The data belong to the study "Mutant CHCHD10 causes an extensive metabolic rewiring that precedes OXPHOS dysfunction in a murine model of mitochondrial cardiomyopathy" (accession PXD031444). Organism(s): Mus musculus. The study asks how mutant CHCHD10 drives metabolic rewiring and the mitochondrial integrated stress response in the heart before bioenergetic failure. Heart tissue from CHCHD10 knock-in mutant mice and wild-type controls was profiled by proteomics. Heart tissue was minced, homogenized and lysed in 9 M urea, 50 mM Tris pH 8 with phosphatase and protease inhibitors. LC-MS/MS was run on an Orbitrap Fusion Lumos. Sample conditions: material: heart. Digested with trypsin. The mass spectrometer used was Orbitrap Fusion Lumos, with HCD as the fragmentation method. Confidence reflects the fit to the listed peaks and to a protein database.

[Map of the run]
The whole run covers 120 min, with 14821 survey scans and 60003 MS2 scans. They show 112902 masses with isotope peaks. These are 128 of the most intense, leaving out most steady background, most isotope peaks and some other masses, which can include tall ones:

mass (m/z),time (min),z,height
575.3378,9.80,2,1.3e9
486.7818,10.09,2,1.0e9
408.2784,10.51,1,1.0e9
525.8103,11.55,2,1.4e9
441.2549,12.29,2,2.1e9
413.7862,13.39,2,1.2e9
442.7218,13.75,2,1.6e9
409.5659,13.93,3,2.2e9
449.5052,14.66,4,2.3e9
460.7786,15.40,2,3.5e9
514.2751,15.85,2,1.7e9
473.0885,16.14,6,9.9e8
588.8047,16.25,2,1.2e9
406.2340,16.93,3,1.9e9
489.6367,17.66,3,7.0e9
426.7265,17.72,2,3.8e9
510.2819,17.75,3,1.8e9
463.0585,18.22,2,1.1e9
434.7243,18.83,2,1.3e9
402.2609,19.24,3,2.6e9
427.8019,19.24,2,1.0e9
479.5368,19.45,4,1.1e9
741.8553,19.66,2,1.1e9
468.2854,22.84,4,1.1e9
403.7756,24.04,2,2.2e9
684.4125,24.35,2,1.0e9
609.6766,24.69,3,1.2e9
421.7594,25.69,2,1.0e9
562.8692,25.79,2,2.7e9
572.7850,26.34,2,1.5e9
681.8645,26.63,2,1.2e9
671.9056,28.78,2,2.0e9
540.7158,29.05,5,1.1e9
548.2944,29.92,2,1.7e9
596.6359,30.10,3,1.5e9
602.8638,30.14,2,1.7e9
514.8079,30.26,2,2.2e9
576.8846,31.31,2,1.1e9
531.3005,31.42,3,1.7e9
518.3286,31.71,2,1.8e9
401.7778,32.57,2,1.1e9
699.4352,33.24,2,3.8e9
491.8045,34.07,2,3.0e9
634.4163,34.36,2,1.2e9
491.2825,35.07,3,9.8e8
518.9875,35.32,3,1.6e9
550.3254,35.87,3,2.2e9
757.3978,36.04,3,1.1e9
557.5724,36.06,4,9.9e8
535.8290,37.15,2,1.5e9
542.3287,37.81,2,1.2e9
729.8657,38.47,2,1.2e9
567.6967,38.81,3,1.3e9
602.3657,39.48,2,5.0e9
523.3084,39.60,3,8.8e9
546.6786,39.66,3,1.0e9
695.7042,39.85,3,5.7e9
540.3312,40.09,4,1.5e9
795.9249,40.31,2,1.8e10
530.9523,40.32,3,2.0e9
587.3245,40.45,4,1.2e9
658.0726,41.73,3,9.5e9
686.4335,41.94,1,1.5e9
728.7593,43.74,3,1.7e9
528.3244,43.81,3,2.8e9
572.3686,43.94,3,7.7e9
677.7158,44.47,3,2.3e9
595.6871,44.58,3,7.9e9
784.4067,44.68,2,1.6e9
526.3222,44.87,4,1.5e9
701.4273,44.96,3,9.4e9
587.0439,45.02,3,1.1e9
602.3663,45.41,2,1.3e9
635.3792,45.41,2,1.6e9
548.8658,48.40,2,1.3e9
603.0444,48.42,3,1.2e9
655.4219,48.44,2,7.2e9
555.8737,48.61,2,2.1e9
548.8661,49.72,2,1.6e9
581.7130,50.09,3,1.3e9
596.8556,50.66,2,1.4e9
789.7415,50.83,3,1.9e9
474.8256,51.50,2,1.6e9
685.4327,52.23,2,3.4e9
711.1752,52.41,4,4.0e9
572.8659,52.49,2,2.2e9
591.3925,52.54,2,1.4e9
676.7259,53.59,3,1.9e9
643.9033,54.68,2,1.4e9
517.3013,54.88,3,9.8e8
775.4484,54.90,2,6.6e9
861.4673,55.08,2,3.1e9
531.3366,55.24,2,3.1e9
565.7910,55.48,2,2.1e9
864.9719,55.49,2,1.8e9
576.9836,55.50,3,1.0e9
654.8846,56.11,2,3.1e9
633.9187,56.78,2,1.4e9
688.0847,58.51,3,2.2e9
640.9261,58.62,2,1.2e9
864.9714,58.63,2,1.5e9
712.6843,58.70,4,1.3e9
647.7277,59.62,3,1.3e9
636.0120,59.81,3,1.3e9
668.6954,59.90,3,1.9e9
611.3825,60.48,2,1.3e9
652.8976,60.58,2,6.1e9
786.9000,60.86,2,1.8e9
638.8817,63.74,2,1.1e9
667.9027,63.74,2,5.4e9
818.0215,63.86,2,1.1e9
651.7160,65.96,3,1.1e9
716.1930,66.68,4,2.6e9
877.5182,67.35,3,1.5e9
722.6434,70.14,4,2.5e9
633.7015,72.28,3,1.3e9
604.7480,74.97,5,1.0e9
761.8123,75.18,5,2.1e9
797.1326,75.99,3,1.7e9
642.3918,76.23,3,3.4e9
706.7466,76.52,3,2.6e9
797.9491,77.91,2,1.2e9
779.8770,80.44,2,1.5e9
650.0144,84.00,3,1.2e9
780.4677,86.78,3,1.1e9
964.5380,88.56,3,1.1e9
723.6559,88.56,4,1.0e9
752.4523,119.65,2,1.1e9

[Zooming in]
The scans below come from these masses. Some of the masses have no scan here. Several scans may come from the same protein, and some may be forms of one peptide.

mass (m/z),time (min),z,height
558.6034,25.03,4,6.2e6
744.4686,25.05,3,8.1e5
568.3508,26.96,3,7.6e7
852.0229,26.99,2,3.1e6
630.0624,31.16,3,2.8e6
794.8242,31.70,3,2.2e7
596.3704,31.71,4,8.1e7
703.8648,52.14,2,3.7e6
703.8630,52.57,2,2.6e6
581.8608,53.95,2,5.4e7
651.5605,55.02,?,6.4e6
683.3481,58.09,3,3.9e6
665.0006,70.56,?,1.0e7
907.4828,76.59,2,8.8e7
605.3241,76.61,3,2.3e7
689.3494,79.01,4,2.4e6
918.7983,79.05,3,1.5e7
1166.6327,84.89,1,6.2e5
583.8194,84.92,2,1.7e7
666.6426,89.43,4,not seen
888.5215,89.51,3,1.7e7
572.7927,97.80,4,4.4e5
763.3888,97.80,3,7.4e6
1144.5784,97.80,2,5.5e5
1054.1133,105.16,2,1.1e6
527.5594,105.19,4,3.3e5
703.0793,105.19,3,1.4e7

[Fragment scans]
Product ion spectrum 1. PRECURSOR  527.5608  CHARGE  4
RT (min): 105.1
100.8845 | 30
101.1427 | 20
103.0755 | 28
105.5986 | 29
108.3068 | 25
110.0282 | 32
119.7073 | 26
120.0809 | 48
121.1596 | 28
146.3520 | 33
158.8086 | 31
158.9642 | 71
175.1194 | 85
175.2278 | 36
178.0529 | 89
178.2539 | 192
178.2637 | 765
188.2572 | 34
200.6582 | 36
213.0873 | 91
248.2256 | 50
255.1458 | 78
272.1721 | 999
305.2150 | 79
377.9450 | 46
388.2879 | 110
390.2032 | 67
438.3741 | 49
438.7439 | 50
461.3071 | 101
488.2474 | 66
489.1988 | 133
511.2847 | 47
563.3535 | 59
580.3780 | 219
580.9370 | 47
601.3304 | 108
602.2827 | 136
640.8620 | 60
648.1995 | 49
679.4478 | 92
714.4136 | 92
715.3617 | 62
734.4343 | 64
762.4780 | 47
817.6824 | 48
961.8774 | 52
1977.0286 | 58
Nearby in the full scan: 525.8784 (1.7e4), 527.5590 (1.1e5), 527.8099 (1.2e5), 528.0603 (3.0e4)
Candidates, best first:
1) FK(tmtpro)VPDFELLLLTDPR 0.99
From: Myozenin-2 (Myoz2, Q9JJW5)
Matched peaks: imm. F = 120.08; y1 = 175.12; int. PD = 213.09; y2-NH3 = 255.15; y2 = 272.17; whole tag = 305.22; int. FEL = 390.20; y4 = 488.25; int. PDFE = 489.20; b6-NH3^2 = 511.28; b2-NH3 = 563.35; b2 = 580.38; y5 = 601.33; int. PDFEL = 602.28; b8^2 = 640.86; b3 = 679.45; y6 = 714.41; int. PDFELL = 715.36

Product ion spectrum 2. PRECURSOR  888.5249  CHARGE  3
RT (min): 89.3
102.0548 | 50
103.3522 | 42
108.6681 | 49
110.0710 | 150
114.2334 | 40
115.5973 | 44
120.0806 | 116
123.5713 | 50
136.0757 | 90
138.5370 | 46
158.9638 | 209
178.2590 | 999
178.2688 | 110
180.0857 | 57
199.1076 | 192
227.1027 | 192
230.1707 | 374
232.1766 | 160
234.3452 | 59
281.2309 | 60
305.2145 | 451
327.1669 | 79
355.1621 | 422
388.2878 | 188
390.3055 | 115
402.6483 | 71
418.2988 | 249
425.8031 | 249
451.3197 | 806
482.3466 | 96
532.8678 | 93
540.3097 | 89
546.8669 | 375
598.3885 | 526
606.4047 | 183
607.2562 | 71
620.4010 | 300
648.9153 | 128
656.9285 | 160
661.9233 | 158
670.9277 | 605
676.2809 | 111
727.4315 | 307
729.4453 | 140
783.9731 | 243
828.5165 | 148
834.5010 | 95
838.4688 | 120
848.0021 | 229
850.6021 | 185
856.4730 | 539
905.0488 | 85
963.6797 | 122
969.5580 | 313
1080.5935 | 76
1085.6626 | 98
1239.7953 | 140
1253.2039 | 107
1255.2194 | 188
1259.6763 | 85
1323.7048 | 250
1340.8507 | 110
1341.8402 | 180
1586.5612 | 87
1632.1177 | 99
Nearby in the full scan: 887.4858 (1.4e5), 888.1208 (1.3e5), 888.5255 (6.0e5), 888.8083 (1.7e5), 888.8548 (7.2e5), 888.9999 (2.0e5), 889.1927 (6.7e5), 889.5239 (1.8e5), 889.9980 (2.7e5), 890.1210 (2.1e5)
Candidates, best first:
1) (tmtpro)-IK(tmtpro)IEFTPEQIEEFK(tmtpro) 0.99
From: Myosin light chain 3 (Myl3, P09542)
Matched peaks: imm. E = 102.05; imm. F = 120.08; int. TP = 199.11; int. PE = 227.10; whole tag = 305.21; int. PEQ = 355.16; a1 = 390.31; b1 = 418.30; b2^2 = 425.80; y1 = 451.32; b3^2 = 482.35; y6-H2O^2 = 540.31; b4^2 = 546.87; y2 = 598.39; b5^2 = 620.40; b6-H2O^2 = 661.92; b6^2 = 670.93; y3 = 727.43; b8^2 = 783.97; y4-H2O = 838.47; b9^2 = 848.00; b2 = 850.60; y4 = 856.47; b3 = 963.68; y5 = 969.56; y6-NH3 = 1080.59; b5 = 1239.80; y8 = 1323.70; b6 = 1340.85

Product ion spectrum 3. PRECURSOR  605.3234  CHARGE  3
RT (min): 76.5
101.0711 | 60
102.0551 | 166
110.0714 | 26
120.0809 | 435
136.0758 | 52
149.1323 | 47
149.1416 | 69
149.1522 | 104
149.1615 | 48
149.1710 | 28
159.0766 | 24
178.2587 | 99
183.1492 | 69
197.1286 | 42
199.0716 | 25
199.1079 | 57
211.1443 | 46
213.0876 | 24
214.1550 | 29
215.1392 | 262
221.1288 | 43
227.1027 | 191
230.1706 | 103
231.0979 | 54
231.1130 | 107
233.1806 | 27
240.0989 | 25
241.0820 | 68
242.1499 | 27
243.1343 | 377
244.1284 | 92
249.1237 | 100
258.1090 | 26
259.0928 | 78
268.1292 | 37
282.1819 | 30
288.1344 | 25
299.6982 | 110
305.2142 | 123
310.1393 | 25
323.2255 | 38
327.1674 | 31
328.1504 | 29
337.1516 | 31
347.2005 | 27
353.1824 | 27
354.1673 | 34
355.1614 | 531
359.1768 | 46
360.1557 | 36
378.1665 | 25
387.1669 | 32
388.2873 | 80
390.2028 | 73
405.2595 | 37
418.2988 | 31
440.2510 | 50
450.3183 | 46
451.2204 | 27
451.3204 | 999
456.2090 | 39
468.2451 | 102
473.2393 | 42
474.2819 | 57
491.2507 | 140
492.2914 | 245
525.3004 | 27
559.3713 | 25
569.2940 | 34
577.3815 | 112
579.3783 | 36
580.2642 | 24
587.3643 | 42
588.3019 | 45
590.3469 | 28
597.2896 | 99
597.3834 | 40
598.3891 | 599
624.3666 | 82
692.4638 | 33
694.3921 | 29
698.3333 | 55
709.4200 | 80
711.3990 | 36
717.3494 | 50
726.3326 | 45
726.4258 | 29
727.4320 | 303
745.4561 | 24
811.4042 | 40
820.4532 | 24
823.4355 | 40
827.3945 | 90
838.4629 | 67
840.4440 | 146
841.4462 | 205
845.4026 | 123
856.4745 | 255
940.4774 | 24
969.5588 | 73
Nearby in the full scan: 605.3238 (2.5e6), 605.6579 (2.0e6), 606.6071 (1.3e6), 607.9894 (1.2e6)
Compared with scan 2, this peptide measures about 849.60 Da lighter. Shared peaks include that scan's y1, y2, y3, y4 and y5. Moved by the same mass: that scan's b6 to 491.25 (b4 here).
Candidates, best first:
1) IEFTPEQIEEFK(tmtpro) 0.99
From: Myosin light chain 3 (Myl3, P09542)
Matched peaks: imm. Q = 101.07; imm. E = 102.06; imm. F = 120.08; int. TP = 199.11; int. QI-CO = 214.16; a2 = 215.14; int. FT-CO = 221.13; int. PE = 227.10; int. EE-CO = 231.10; int. FT-H2O = 231.11; int. EQ-H2O = 240.10; int. EE-H2O = 241.08; int. QI = 242.15; b2 = 243.13; int. FT = 249.12; int. EQ = 258.11; int. EE = 259.09; y2^2 = 299.70; whole tag = 305.21; int. TPE-H2O = 310.14; int. TPE = 328.15; int. PEQ-H2O = 337.15; int. PEQ = 355.16; int. EFT-H2O = 360.16; int. EFT = 378.17; b3 = 390.20; y1 = 451.32; int. TPEQ = 456.21; int. PEQI = 468.25; b4-H2O = 473.24; b4 = 491.25; b5 = 588.30; int. PEQIE = 597.29; y2 = 598.39; y3-H2O = 709.42; b6 = 717.35; int. PEQIEE = 726.33; y3 = 727.43; b7-H2O = 827.39; y4-H2O = 838.46; b7 = 845.40; y4 = 856.47; b8-H2O = 940.48; y5 = 969.56

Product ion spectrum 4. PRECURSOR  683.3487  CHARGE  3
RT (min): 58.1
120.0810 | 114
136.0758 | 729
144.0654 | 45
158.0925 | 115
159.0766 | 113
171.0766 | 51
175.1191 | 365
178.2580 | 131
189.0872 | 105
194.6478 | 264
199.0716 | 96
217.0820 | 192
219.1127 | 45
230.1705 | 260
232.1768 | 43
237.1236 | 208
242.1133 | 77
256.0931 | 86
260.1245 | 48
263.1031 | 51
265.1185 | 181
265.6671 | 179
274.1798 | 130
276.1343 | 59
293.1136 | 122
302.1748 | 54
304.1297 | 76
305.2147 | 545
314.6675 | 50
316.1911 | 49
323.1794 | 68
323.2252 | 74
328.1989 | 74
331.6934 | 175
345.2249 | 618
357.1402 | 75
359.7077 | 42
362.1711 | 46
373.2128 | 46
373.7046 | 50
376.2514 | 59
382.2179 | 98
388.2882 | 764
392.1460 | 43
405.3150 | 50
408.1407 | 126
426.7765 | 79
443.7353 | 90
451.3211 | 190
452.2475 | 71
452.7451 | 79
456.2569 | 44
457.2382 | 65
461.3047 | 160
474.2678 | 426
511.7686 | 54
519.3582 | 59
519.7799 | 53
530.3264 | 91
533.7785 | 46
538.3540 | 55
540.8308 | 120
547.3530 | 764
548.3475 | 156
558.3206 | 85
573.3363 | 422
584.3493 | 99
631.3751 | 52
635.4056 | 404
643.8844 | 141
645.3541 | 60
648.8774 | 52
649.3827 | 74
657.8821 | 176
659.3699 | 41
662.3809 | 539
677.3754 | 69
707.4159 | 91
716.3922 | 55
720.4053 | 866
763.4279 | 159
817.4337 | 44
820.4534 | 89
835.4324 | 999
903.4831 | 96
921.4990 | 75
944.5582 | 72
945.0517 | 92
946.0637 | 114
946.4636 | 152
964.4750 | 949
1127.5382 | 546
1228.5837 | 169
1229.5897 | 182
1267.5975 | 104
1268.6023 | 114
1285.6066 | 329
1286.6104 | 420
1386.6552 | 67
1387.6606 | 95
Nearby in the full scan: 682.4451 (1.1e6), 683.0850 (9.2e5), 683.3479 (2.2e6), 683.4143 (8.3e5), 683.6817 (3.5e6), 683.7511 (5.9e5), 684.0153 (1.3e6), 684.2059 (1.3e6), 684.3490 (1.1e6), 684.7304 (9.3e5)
Candidates, best first:
1) NK(tmtpro)DTGTYEDFVEGLR 0.99
From: Myosin light chain 3 (Myl3, P09542)
Matched peaks: imm. F = 120.08; imm. Y = 136.08; y1-NH3 = 158.09; int. TG = 159.08; y1 = 175.12; int. DT-CO = 189.09; int. DT-H2O = 199.07; int. DT = 217.08; int. TY-CO = 237.12; int. TGT-H2O = 242.11; int. TGT = 260.12; int. DF = 263.10; int. TY = 265.12; b2-NH3^2 = 265.67; b2^2 = 274.18; int. YE = 293.11; whole tag = 305.21; b3-NH3^2 = 323.18; y3-NH3 = 328.20; b3^2 = 331.69; y3 = 345.22; int. DFV = 362.17; b4-H2O^2 = 373.21; b4-NH3^2 = 373.70; b4^2 = 382.22; int. EDF = 392.15; int. YED = 408.14; b6-H2O^2 = 452.25; b6-H2O^2+i = 452.75; y4-H2O = 456.26; y4-NH3 = 457.24; y4 = 474.27; a2 = 519.36; b2-NH3 = 530.33; b7-H2O^2 = 533.78; b2 = 547.35; y5 = 573.34; int. K(tmtpro)DT-H2O = 631.38; b3-NH3 = 645.35; int. K(tmtpro)DT = 649.38; b3 = 662.38; y6 = 720.41; b4 = 763.43; b5 = 820.45; y7 = 835.43; b6-H2O = 903.48; b6 = 921.50; y8-H2O = 946.46; y8 = 964.48; y9 = 1127.54; y10 = 1228.58; y10+i = 1229.59; y11-H2O = 1267.60; y11-H2O+i = 1268.60; y11 = 1285.61; y11+i = 1286.61; y12 = 1386.66; y12+i = 1387.66

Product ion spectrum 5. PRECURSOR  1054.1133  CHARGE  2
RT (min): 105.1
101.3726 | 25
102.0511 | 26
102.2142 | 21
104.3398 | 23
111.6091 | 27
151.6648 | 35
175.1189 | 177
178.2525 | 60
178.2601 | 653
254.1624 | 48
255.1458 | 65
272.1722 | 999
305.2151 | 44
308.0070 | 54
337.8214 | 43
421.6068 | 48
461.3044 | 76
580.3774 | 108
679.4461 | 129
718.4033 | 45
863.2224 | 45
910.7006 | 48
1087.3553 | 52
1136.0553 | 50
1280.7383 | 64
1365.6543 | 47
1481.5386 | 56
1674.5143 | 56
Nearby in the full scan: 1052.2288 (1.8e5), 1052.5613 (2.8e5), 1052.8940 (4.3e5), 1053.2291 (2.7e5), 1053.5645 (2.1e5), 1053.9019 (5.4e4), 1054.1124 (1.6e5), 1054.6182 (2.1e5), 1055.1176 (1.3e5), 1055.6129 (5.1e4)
Same neutral mass as scan 1, at another charge and at about the same time. Recurring here: that scan's b2, b3, y1 and y2.
Candidates, best first:
1) FK(tmtpro)VPDFELLLLTDPR 0.85
2) something else 0.15
From: Myozenin-2 (Myoz2, Q9JJW5)
Matched peaks: y1 = 175.12; y2-H2O = 254.16; y2-NH3 = 255.15; y2 = 272.17; whole tag = 305.22; b2 = 580.38; b3 = 679.45

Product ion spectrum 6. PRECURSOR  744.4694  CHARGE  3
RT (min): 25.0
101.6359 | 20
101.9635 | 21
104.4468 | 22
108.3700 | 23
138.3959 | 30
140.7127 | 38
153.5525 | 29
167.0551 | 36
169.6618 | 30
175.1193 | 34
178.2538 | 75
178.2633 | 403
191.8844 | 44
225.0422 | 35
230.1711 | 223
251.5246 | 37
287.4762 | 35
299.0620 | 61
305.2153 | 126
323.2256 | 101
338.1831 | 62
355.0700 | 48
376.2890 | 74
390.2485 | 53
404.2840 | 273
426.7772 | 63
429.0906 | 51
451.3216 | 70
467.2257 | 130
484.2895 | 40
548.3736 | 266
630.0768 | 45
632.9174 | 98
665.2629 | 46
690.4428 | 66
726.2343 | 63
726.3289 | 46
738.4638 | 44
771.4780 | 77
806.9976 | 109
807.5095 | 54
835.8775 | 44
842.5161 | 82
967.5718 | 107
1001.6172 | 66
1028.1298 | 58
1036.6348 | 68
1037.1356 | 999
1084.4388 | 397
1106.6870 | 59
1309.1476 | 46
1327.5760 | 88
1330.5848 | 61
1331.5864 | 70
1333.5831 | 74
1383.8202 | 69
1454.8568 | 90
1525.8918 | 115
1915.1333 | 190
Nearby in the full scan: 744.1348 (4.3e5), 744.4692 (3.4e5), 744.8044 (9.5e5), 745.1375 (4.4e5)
Candidates, best first:
1) (tmtpro)-K(tmtpro)DDAK(tmtpro)AAAPK(tmtpro) 0.99
From: Myosin light chain 3 (Myl3, P09542)
Matched peaks: whole tag = 305.22; b2^2 = 426.78; y1 = 451.32; b3^2 = 484.29; y2 = 548.37; y7^2 = 632.92; y4 = 690.44; parent-H2O^3 = 738.46; b6^2 = 771.48; b7^2 = 807.00; b8^2 = 842.52; b3 = 967.57

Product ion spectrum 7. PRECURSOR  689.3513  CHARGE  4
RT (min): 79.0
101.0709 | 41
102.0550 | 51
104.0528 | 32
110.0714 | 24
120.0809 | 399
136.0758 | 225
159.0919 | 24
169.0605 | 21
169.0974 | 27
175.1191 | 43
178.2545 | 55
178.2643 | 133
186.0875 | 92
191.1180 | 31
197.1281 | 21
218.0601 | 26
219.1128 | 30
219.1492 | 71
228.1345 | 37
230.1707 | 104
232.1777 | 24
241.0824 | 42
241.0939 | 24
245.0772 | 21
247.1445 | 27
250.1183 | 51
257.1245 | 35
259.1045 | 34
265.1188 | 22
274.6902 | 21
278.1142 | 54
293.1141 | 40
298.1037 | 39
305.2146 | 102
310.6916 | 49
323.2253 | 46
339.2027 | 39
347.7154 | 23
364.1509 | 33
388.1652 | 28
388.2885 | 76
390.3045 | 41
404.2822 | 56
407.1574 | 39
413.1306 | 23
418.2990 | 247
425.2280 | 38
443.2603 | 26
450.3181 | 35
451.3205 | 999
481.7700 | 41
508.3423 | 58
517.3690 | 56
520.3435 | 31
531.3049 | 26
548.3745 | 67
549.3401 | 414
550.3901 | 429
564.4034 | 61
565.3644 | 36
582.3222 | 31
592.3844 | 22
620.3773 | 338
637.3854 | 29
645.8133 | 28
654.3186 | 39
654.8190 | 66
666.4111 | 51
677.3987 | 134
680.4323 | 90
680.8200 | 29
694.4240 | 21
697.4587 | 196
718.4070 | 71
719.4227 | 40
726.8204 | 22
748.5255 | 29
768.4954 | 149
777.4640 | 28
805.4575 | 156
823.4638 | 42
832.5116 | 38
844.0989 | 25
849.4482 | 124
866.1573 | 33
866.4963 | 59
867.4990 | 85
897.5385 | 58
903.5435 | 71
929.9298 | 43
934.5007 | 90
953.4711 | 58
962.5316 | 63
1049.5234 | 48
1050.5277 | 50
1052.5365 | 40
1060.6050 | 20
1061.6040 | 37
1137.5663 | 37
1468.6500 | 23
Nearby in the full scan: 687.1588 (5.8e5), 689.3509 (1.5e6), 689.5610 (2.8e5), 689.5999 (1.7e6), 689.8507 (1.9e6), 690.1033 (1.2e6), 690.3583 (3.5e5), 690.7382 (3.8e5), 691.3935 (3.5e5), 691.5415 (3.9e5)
Candidates, best first:
1) (tmtpro)-LMAGQEDSNGC(cam)INYEAFVK(tmtpro) 0.99
From: Myosin light chain 3 (Myl3, P09542)
Matched peaks: imm. Q = 101.07; imm. E = 102.06; imm. M = 104.05; imm. F = 120.08; imm. Y = 136.08; int. GQ = 186.09; int. AF-CO = 191.12; int. GC(cam) = 218.06; int. AF = 219.11; int. FV-CO = 219.15; int. IN = 228.13; int. SNG-H2O = 241.09; int. ED = 245.08; int. FV = 247.14; int. NY-CO = 250.12; int. AGQ = 257.12; int. SNG = 259.10; int. YE-CO = 265.12; int. NY = 278.11; int. YE = 293.11; whole tag = 305.21; int. YEA = 364.15; int. C(cam)IN = 388.17; a1 = 390.30; int. NYE = 407.16; b1 = 418.30; y1 = 451.32; b2 = 549.34; y2 = 550.39; a3 = 592.38; b3 = 620.38; b4 = 677.40; y3-NH3 = 680.43; y3 = 697.46; y4 = 768.50; a5 = 777.46; b5 = 805.46; y5 = 897.54; b6 = 934.50; b7 = 1049.52; b7+i = 1050.53; y6 = 1060.61

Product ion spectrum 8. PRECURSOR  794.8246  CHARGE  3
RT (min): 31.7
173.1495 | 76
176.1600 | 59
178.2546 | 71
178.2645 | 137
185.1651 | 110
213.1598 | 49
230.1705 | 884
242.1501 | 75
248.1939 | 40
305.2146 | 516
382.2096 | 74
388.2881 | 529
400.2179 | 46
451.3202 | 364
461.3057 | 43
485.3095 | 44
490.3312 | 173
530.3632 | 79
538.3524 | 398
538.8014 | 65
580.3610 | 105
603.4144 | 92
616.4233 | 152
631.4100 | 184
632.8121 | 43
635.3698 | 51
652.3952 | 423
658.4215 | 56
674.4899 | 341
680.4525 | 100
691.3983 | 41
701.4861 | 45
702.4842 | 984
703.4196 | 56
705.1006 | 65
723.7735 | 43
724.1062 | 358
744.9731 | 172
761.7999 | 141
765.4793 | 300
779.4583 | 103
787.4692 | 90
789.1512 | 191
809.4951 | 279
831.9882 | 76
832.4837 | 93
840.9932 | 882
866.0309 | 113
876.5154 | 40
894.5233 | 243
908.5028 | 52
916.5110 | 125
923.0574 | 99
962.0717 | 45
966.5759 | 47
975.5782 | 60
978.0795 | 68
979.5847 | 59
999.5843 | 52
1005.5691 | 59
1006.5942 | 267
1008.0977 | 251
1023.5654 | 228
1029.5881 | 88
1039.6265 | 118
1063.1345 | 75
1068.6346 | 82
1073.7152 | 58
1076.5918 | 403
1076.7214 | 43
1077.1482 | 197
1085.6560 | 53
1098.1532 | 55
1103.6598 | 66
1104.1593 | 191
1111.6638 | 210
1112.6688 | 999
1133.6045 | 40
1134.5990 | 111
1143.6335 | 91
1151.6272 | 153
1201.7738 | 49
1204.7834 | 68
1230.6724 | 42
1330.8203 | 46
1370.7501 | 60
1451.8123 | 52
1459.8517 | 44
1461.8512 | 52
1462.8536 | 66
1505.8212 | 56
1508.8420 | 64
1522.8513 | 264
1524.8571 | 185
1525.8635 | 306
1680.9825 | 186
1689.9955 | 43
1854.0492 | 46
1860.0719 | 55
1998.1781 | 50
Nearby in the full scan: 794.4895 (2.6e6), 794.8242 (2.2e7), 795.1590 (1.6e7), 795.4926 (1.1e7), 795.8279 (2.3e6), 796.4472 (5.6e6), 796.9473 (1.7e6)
Candidates, best first:
1) VLGK(tmtpro)PK(tmtpro)QEELNSK(tmtpro) 0.99
From: Myosin light chain 3 (Myl3, P09542)
Matched peaks: a2 = 185.17; b2 = 213.16; whole tag = 305.21; y1 = 451.32; y2 = 538.35; int. LGK(tmtpro) = 603.41; b6^2 = 616.42; y3-NH3 = 635.37; y3 = 652.40; int. PK(tmtpro)Q = 658.42; a4 = 674.49; b7^2 = 680.45; b4 = 702.48; y10^3 = 705.10; y11^3 = 724.11; b8^2 = 744.97; y12^3 = 761.80; y4 = 765.48; int. PK(tmtpro)QE = 787.47; parent-NH3^3 = 789.15; b9^2 = 809.50; y9-H2O^2 = 831.99; y9-NH3^2 = 832.48; y9^2 = 840.99; b10^2 = 866.03; y5-H2O = 876.52; y5 = 894.52; int. PK(tmtpro)QEE = 916.51; b11^2 = 923.06; b12^2 = 966.58; y6 = 1023.57; int. PK(tmtpro)QEEL = 1029.59; y11-NH3^2 = 1077.15; y11^2 = 1085.66; y7-H2O = 1133.60; y7-NH3 = 1134.60; y7 = 1151.63; y9 = 1680.98

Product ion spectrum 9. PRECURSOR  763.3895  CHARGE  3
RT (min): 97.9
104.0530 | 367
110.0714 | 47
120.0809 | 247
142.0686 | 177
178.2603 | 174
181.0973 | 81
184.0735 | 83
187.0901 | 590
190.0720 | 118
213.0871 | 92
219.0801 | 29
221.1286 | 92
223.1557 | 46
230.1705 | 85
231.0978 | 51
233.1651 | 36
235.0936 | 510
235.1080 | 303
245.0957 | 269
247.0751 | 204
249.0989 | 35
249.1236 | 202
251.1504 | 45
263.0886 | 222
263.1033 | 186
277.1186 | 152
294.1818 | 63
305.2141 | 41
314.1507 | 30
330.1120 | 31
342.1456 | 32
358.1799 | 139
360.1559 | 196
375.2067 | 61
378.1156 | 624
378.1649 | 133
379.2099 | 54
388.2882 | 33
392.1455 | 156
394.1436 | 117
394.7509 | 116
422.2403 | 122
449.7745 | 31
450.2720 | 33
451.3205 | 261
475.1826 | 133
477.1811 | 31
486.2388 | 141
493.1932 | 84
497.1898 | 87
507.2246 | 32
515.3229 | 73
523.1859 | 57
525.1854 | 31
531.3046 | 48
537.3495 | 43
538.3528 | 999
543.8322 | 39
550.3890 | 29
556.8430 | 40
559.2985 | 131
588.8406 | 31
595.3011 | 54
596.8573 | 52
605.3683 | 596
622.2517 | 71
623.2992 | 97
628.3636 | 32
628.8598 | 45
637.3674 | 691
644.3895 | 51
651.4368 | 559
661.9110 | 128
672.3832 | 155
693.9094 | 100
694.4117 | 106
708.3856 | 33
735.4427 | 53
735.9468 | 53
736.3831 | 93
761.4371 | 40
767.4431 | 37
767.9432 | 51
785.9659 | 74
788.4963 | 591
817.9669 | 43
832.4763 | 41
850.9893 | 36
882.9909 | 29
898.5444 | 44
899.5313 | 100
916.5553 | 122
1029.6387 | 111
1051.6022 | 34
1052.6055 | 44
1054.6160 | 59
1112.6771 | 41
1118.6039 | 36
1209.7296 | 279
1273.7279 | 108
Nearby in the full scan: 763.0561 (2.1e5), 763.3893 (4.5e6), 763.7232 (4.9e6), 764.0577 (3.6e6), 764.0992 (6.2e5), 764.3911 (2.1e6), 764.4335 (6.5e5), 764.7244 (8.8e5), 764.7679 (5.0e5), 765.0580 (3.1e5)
Candidates, best first:
1) MMDFETFLPM(ox)LQHISK(tmtpro) 0.98
From: Myosin light chain 3 (Myl3, P09542)
Matched peaks: imm. M = 104.05; imm. H = 110.07; imm. F = 120.08; int. ET-H2O = 213.09; int. MD-CO = 219.08; int. TF-CO = 221.13; int. HI-CO = 223.16; int. ET = 231.10; a2 = 235.09; int. DF-CO = 235.11; int. PM(ox) = 245.10; int. MD = 247.08; int. TF = 249.12; int. HI = 251.15; b2 = 263.09; int. DF = 263.10; int. FE = 277.12; whole tag = 305.21; int. LPM(ox) = 358.18; int. FET-H2O = 360.16; b3 = 378.12; int. FET = 378.16; int. LQH = 379.21; int. DFE = 392.15; int. MDF = 394.14; y4^2 = 394.75; y5-H2O^2 = 449.77; y5-NH3^2 = 450.27; y1 = 451.32; int. PM(ox)LQ = 486.24; int. DFET = 493.19; a4 = 497.19; y6^2 = 515.32; int. MDFE = 523.19; b4 = 525.19; y2 = 538.35; y7-CH4SO^2 = 556.84; y7^2 = 588.84; y8-CH4SO^2 = 605.37; int. PM(ox)LQH = 623.30; y8-H2O^2 = 628.36; y8-NH3^2 = 628.86; y8^2 = 637.37; y3 = 651.44; y9-CH4SO^2 = 661.91; y9^2 = 693.91; y9^2+i = 694.41; y10-CH4SO^2 = 735.44; y10-CH4SO^2+i = 735.95; int. PM(ox)LQHI = 736.38; y10^2 = 767.44; y10^2+i = 767.94; y11-CH4SO^2 = 785.97; y4 = 788.50; y11^2 = 817.97; y5-H2O = 898.54; y5-NH3 = 899.53; y5 = 916.56; y6 = 1029.64; y7-CH4SO = 1112.68; y8-CH4SO = 1209.73; y8 = 1273.73

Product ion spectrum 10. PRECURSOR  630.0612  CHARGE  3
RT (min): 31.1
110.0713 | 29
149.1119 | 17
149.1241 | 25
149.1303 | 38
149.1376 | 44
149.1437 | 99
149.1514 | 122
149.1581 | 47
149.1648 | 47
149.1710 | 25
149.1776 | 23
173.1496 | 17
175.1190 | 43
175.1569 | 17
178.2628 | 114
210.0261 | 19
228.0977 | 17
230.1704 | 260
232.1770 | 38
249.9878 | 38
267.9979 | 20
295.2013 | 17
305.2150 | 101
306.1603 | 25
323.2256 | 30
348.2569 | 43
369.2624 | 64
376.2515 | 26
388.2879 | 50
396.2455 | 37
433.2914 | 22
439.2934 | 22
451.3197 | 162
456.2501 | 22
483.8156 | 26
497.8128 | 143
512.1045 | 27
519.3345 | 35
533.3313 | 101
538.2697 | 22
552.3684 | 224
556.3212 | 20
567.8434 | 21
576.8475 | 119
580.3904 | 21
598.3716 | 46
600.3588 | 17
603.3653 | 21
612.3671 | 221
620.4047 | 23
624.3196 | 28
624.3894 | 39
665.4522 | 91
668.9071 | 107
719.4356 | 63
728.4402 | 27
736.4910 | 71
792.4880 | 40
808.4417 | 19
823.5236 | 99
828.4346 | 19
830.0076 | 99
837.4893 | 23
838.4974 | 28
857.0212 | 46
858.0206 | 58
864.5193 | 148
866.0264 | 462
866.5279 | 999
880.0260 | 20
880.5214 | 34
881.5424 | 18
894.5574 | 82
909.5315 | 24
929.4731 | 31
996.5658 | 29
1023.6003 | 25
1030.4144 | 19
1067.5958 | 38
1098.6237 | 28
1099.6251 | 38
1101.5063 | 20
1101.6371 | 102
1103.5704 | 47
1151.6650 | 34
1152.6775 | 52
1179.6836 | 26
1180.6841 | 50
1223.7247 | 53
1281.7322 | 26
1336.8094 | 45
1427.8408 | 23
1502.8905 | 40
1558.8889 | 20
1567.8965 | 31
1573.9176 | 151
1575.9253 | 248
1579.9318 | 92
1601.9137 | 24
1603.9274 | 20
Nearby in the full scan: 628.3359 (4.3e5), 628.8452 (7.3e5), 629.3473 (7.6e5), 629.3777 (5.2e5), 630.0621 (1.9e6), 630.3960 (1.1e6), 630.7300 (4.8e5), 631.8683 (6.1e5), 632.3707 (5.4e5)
Candidates, best first:
1) (tmtpro)-K(tmtpro)QQ(deam)ASAITK(tmtpro) 0.98
From: Myozenin-2 (Myoz2, Q9JJW5)
Matched peaks: whole tag = 305.22; b1^2 = 369.26; b2^2 = 433.29; y1 = 451.32; b3^2 = 497.81; b4^2 = 533.33; y2 = 552.37; b5-H2O^2 = 567.84; b5^2 = 576.85; b6-H2O^2 = 603.37; b6^2 = 612.37; parent-NH3^3 = 624.39; y3 = 665.45; b7^2 = 668.91; b8^2 = 719.44; y4 = 736.49; y5 = 823.52; y6 = 894.56; y7 = 1023.60; y8 = 1151.67; b5 = 1152.68; b6 = 1223.72; b7 = 1336.81

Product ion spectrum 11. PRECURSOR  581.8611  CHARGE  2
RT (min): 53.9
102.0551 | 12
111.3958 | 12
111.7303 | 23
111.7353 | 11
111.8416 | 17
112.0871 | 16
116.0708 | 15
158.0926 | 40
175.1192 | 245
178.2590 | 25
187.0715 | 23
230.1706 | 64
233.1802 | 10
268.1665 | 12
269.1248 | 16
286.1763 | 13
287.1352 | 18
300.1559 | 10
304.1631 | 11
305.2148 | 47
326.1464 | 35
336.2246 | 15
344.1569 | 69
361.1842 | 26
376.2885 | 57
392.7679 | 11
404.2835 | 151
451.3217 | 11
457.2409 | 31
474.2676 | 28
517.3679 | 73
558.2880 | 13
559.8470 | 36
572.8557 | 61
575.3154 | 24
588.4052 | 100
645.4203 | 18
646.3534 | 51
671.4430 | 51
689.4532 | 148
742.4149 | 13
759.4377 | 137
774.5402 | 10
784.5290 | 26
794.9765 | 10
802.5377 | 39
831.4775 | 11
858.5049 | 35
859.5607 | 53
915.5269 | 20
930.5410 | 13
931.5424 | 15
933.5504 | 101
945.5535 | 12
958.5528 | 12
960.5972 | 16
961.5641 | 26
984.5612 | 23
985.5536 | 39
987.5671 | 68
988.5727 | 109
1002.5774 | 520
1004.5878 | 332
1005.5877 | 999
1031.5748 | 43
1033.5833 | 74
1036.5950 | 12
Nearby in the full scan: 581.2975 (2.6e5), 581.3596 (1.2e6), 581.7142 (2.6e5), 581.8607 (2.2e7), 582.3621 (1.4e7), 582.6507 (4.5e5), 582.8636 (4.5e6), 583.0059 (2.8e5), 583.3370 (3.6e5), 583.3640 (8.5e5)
Candidates, best first:
1) (tmtpro)-VLATLGER 0.99
From: Myosin light chain 3 (Myl3, P09542)
Matched peaks: imm. E = 102.06; imm. R-NH3 = 112.09; y1-NH3 = 158.09; y1 = 175.12; int. LAT-H2O = 268.17; int. LAT = 286.18; y2-NH3 = 287.14; int. LGE = 300.16; y2 = 304.16; whole tag = 305.21; y3-NH3 = 344.16; y3 = 361.18; a1 = 376.29; b1 = 404.28; y4-NH3 = 457.24; y4 = 474.27; b2 = 517.37; y5-NH3 = 558.29; parent-H2O^2 = 572.86; y5 = 575.32; b3 = 588.41; y6 = 646.35; b4-H2O = 671.44; b4 = 689.45; y7-NH3 = 742.41; y7 = 759.44; a5 = 774.54; b5-H2O = 784.53; b5 = 802.54; b6 = 859.56

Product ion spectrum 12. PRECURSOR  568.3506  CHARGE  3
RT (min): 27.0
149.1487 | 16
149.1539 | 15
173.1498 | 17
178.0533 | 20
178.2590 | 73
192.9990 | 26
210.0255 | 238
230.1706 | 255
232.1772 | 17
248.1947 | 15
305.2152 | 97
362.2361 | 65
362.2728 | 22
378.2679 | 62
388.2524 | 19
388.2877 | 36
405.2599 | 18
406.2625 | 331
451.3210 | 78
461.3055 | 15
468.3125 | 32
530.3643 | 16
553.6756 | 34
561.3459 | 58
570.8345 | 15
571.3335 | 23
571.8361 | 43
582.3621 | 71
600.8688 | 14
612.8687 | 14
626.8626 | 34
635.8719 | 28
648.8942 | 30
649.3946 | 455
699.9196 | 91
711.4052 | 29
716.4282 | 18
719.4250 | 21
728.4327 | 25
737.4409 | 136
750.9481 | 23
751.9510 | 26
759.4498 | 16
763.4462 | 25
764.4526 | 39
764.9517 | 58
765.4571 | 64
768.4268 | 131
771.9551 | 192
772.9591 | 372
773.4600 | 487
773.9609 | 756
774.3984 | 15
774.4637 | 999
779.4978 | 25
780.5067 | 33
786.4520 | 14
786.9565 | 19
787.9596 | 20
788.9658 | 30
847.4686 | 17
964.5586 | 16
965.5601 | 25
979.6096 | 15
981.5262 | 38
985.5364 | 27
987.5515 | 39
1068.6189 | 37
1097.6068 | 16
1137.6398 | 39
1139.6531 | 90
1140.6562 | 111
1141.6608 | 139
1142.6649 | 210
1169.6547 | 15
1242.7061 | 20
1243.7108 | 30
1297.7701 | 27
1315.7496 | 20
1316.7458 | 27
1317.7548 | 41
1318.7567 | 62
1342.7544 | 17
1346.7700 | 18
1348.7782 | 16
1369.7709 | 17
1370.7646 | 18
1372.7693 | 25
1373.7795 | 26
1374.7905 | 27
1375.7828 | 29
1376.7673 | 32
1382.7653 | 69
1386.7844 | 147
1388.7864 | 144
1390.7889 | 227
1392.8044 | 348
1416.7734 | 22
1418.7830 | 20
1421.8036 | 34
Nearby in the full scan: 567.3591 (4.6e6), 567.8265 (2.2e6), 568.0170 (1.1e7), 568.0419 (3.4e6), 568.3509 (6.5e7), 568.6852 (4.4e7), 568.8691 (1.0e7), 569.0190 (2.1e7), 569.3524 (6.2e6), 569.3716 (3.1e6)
Candidates, best first:
1) (tmtpro)-TPK(tmtpro)GEMK(tmtpro) 0.99
From: Myosin light chain 3 (Myl3, P09542)
Matched peaks: whole tag = 305.22; a1 = 378.27; b1 = 406.26; y1 = 451.32; b3^2 = 468.31; b5^2 = 561.35; y2 = 582.36; y5^2 = 600.87; b6^2 = 626.86; y6^2 = 649.39; y3 = 711.41; y4 = 768.43

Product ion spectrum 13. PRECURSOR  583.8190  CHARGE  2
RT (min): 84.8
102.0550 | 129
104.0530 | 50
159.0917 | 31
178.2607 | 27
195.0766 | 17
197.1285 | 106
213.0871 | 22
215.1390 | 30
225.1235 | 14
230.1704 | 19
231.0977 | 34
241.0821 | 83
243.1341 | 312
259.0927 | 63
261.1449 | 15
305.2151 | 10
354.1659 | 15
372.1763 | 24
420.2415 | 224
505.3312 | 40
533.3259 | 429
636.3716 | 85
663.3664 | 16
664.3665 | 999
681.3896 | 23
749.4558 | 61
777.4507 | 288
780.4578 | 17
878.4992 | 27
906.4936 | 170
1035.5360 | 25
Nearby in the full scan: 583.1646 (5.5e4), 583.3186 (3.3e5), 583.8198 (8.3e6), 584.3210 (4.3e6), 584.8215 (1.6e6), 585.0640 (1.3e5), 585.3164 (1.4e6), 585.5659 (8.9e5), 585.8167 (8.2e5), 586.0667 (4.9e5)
Candidates, best first:
1) (tmtpro)-DIMIEEL 0.98
From: Myozenin-2 (Myoz2, Q9JJW5) (or a close relative)
Matched peaks: imm. E = 102.06; imm. M = 104.05; int. EE-CO = 231.10; int. EE-H2O = 241.08; y2-H2O = 243.13; int. EE = 259.09; y2 = 261.14; whole tag = 305.22; y3-H2O = 372.18; b1 = 420.24; a2 = 505.33; b2 = 533.33; a3 = 636.37; b3 = 664.37; a4 = 749.46; b4 = 777.45; a5 = 878.50; b5 = 906.49; b6 = 1035.54

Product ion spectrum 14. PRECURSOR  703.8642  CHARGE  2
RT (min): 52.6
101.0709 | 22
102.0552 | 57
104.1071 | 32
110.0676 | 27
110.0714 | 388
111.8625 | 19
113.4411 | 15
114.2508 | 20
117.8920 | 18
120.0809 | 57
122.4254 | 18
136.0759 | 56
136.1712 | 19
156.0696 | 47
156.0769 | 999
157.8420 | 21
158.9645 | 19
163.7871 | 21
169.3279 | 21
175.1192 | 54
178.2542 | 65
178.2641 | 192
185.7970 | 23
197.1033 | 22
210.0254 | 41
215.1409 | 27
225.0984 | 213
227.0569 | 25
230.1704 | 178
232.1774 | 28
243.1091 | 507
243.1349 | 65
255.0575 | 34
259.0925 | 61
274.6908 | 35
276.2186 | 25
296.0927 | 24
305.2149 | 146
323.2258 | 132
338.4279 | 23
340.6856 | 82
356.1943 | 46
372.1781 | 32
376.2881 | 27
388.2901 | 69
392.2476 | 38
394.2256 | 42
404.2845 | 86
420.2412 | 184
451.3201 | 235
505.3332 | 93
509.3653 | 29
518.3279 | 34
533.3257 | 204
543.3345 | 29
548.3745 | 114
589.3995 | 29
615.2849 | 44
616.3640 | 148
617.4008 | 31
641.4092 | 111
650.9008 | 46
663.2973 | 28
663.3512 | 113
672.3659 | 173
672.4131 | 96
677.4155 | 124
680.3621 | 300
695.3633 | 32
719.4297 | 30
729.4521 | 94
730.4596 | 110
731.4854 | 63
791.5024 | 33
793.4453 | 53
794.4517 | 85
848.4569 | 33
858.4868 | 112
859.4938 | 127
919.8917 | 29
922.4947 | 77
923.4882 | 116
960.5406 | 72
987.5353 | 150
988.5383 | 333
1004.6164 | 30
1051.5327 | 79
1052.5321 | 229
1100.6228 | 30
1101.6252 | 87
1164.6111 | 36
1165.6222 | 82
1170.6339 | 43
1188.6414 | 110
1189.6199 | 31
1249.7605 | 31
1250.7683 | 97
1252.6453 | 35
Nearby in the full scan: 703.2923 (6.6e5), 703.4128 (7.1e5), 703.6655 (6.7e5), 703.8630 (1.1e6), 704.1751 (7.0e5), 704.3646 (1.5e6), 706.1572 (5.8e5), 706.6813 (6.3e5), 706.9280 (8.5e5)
Candidates, best first:
1) (tmtpro)-DIM(ox)IEELSH 0.99
From: Myozenin-2 (Myoz2, Q9JJW5)
Matched peaks: imm. E = 102.06; imm. H = 110.07; y1 = 156.08; y2-H2O = 225.10; y2 = 243.11; whole tag = 305.21; y3 = 356.19; int. IEE = 372.18; a1 = 392.25; b1 = 420.24; a2 = 505.33; b2 = 533.33; b3-CH4SO = 616.36; b3 = 680.36; b4-CH4SO = 729.45; b4 = 793.45; b5-CH4SO = 858.49; b5 = 922.49; y8-CH4SO = 923.49; b6-CH4SO = 987.54; b6 = 1051.53; b7-CH4SO = 1100.62; b7 = 1164.61

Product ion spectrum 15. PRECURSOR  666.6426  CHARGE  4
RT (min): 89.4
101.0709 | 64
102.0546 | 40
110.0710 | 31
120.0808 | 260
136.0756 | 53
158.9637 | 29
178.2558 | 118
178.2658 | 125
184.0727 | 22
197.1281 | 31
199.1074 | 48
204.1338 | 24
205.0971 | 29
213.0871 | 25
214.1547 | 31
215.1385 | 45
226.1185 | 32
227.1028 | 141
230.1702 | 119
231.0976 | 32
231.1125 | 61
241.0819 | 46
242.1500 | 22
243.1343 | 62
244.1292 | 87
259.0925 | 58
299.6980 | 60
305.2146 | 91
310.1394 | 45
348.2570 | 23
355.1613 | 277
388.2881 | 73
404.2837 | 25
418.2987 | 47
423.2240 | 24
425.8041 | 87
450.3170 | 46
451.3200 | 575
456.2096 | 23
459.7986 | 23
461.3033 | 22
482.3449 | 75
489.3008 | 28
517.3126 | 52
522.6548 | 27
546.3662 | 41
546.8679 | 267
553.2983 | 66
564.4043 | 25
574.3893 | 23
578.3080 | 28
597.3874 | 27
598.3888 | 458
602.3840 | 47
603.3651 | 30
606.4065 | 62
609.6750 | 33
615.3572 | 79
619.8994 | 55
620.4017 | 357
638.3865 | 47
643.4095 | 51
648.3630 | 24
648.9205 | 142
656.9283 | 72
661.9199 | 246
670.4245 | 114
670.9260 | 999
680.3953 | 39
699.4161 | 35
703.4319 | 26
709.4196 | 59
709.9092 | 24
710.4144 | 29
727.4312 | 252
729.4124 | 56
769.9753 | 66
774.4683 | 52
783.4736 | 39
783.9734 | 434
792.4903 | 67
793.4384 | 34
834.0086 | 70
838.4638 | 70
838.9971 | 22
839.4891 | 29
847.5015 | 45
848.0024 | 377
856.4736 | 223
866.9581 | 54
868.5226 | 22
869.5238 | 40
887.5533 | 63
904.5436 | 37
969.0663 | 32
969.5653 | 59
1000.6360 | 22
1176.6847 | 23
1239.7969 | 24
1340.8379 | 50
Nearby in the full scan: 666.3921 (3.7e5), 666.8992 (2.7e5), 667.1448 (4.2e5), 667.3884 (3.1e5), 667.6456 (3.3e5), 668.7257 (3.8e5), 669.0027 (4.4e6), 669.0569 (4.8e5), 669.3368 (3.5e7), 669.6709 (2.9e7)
The same neutral mass as scan 2, at another charge and at about the same time. The peaks in common include that scan's b6^2, b8^2, b9^2, y1, y2, y3, y4 and y5.
Candidates, best first:
1) (tmtpro)-IK(tmtpro)IEFTPEQIEEFK(tmtpro) 0.99
From: Myosin light chain 3 (Myl3, P09542)
Matched peaks: imm. Q = 101.07; imm. E = 102.05; imm. F = 120.08; int. TP = 199.11; int. QI-CO = 214.15; int. IE-CO = 215.14; int. PE = 227.10; int. EE-CO = 231.10; int. EE-H2O = 241.08; int. QI = 242.15; int. IE = 243.13; int. EE = 259.09; y2^2 = 299.70; whole tag = 305.21; int. PEQ = 355.16; b1 = 418.30; b2^2 = 425.80; y1 = 451.32; int. TPEQ = 456.21; b3^2 = 482.34; b4^2 = 546.87; y2 = 598.39; b5^2 = 620.40; b6-H2O^2 = 661.92; b6^2 = 670.93; y3-H2O = 709.42; y3 = 727.43; b8^2 = 783.97; y4-H2O = 838.46; b9-H2O^2 = 839.00; b9-NH3^2 = 839.49; b9^2 = 848.00; y4 = 856.47; b10^2 = 904.54; b11^2 = 969.07; y5 = 969.57; b5 = 1239.80; b6 = 1340.84

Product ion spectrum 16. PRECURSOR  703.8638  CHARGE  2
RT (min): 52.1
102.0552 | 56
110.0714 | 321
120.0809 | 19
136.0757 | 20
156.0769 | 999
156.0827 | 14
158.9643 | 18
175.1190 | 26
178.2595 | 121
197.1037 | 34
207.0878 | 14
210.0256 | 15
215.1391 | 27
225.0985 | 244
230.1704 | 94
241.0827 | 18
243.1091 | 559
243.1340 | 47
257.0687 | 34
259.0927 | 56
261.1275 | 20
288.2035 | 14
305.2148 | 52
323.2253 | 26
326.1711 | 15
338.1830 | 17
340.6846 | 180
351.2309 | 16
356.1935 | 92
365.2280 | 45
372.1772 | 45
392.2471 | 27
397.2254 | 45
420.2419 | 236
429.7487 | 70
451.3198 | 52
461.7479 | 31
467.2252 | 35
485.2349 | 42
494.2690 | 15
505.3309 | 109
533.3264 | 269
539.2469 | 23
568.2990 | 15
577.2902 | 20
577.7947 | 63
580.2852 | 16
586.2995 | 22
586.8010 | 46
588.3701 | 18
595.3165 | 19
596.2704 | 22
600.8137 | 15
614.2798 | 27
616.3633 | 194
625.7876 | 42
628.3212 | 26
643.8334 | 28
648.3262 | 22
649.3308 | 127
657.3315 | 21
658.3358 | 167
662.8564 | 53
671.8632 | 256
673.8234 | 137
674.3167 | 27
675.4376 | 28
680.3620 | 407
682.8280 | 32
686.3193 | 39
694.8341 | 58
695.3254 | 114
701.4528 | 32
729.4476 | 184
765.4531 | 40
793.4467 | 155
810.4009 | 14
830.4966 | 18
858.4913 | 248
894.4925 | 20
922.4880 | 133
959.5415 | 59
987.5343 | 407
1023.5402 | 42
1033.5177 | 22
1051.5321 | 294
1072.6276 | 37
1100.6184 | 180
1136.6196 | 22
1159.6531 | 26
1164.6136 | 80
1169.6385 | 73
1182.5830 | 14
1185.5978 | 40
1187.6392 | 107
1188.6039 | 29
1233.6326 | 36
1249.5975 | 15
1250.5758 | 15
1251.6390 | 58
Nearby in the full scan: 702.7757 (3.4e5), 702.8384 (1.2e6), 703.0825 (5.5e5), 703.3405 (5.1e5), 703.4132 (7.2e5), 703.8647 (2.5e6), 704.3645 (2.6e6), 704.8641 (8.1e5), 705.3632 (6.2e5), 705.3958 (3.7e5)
Same precursor as scan 14. Recurring here: scan 14's b3, b4, b5, b6, b7, y1, y2 and y3.
Candidates, best first:
1) (tmtpro)-DIM(ox)IEELSH 0.99
From: Myozenin-2 (Myoz2, Q9JJW5)
Matched peaks: imm. E = 102.06; imm. H = 110.07; y1 = 156.08; int. IE-CO = 215.14; y2-H2O = 225.10; int. EE-H2O = 241.08; y2 = 243.11; int. IE = 243.13; int. EE = 259.09; int. IM(ox) = 261.13; whole tag = 305.21; y3-H2O = 338.18; y3 = 356.19; int. IEE = 372.18; a1 = 392.25; b1 = 420.24; y4-H2O = 467.23; y4 = 485.23; a2 = 505.33; b2 = 533.33; y5-H2O = 596.27; y5 = 614.28; b3-CH4SO = 616.36; parent-CH4SO^2 = 671.86; b3 = 680.36; b4-CH4SO = 729.45; a4 = 765.45; b4 = 793.45; y7-CH4SO = 810.40; b5-CH4SO = 858.49; a5 = 894.49; b5 = 922.49; b6-CH4SO = 987.53; a6 = 1023.54; b6-H2O = 1033.52; b6 = 1051.53; b7-CH4SO = 1100.62; a7 = 1136.62; b7 = 1164.61; b8-H2O = 1233.63; b8 = 1251.64

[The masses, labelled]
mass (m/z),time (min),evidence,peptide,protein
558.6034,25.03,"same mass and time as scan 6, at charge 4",(tmtpro)-K(tmtpro)DDAK(tmtpro)AAAPK(tmtpro),Myl3
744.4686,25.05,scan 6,(tmtpro)-K(tmtpro)DDAK(tmtpro)AAAPK(tmtpro),Myl3
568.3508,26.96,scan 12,(tmtpro)-TPK(tmtpro)GEMK(tmtpro),Myl3
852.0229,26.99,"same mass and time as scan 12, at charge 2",(tmtpro)-TPK(tmtpro)GEMK(tmtpro),Myl3
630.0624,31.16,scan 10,(tmtpro)-K(tmtpro)QQ(deam)ASAITK(tmtpro),Myoz2
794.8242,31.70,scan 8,VLGK(tmtpro)PK(tmtpro)QEELNSK(tmtpro),Myl3
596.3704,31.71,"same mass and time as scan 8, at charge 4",VLGK(tmtpro)PK(tmtpro)QEELNSK(tmtpro),Myl3
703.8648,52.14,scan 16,(tmtpro)-DIM(ox)IEELSH,Myoz2
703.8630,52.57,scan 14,(tmtpro)-DIM(ox)IEELSH,Myoz2
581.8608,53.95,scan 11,(tmtpro)-VLATLGER,Myl3
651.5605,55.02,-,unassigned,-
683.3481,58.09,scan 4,NK(tmtpro)DTGTYEDFVEGLR,Myl3
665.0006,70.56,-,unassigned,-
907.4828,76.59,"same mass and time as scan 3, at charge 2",IEFTPEQIEEFK(tmtpro),Myl3
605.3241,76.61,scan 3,IEFTPEQIEEFK(tmtpro),Myl3
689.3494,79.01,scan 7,(tmtpro)-LMAGQEDSNGC(cam)INYEAFVK(tmtpro),Myl3
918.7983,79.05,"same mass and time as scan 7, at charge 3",(tmtpro)-LMAGQEDSNGC(cam)INYEAFVK(tmtpro),Myl3
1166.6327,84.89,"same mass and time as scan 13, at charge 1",(tmtpro)-DIMIEEL,Myoz2 (or a close relative)
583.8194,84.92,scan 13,(tmtpro)-DIMIEEL,Myoz2 (or a close relative)
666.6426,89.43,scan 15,(tmtpro)-IK(tmtpro)IEFTPEQIEEFK(tmtpro),Myl3
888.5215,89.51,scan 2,(tmtpro)-IK(tmtpro)IEFTPEQIEEFK(tmtpro),Myl3
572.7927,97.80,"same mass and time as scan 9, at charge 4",MMDFETFLPM(ox)LQHISK(tmtpro),Myl3
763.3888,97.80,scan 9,MMDFETFLPM(ox)LQHISK(tmtpro),Myl3
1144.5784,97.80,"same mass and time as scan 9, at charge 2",MMDFETFLPM(ox)LQHISK(tmtpro),Myl3
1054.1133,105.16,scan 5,FK(tmtpro)VPDFELLLLTDPR,Myoz2
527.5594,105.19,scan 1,FK(tmtpro)VPDFELLLLTDPR,Myoz2
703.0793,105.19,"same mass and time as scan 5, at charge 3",FK(tmtpro)VPDFELLLLTDPR,Myoz2

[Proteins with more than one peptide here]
- Scans 1, 5, 10, 13, 14 and 16: 4 peptides of Myozenin-2 (Myoz2, Q9JJW5). These scans cover residues 12-20, 41-49 and 204-218 of its 264 residues. 1 of the peptides could also come from a close relative.
- Scans 2, 3, 4, 6, 7, 8, 9, 11, 12 and 15: 9 peptides of Myosin light chain 3 (Myl3, P09542). These scans cover residues 10-19, 51-64, 73-79, 104-147, 165-172 and 181-199 of its 204 residues.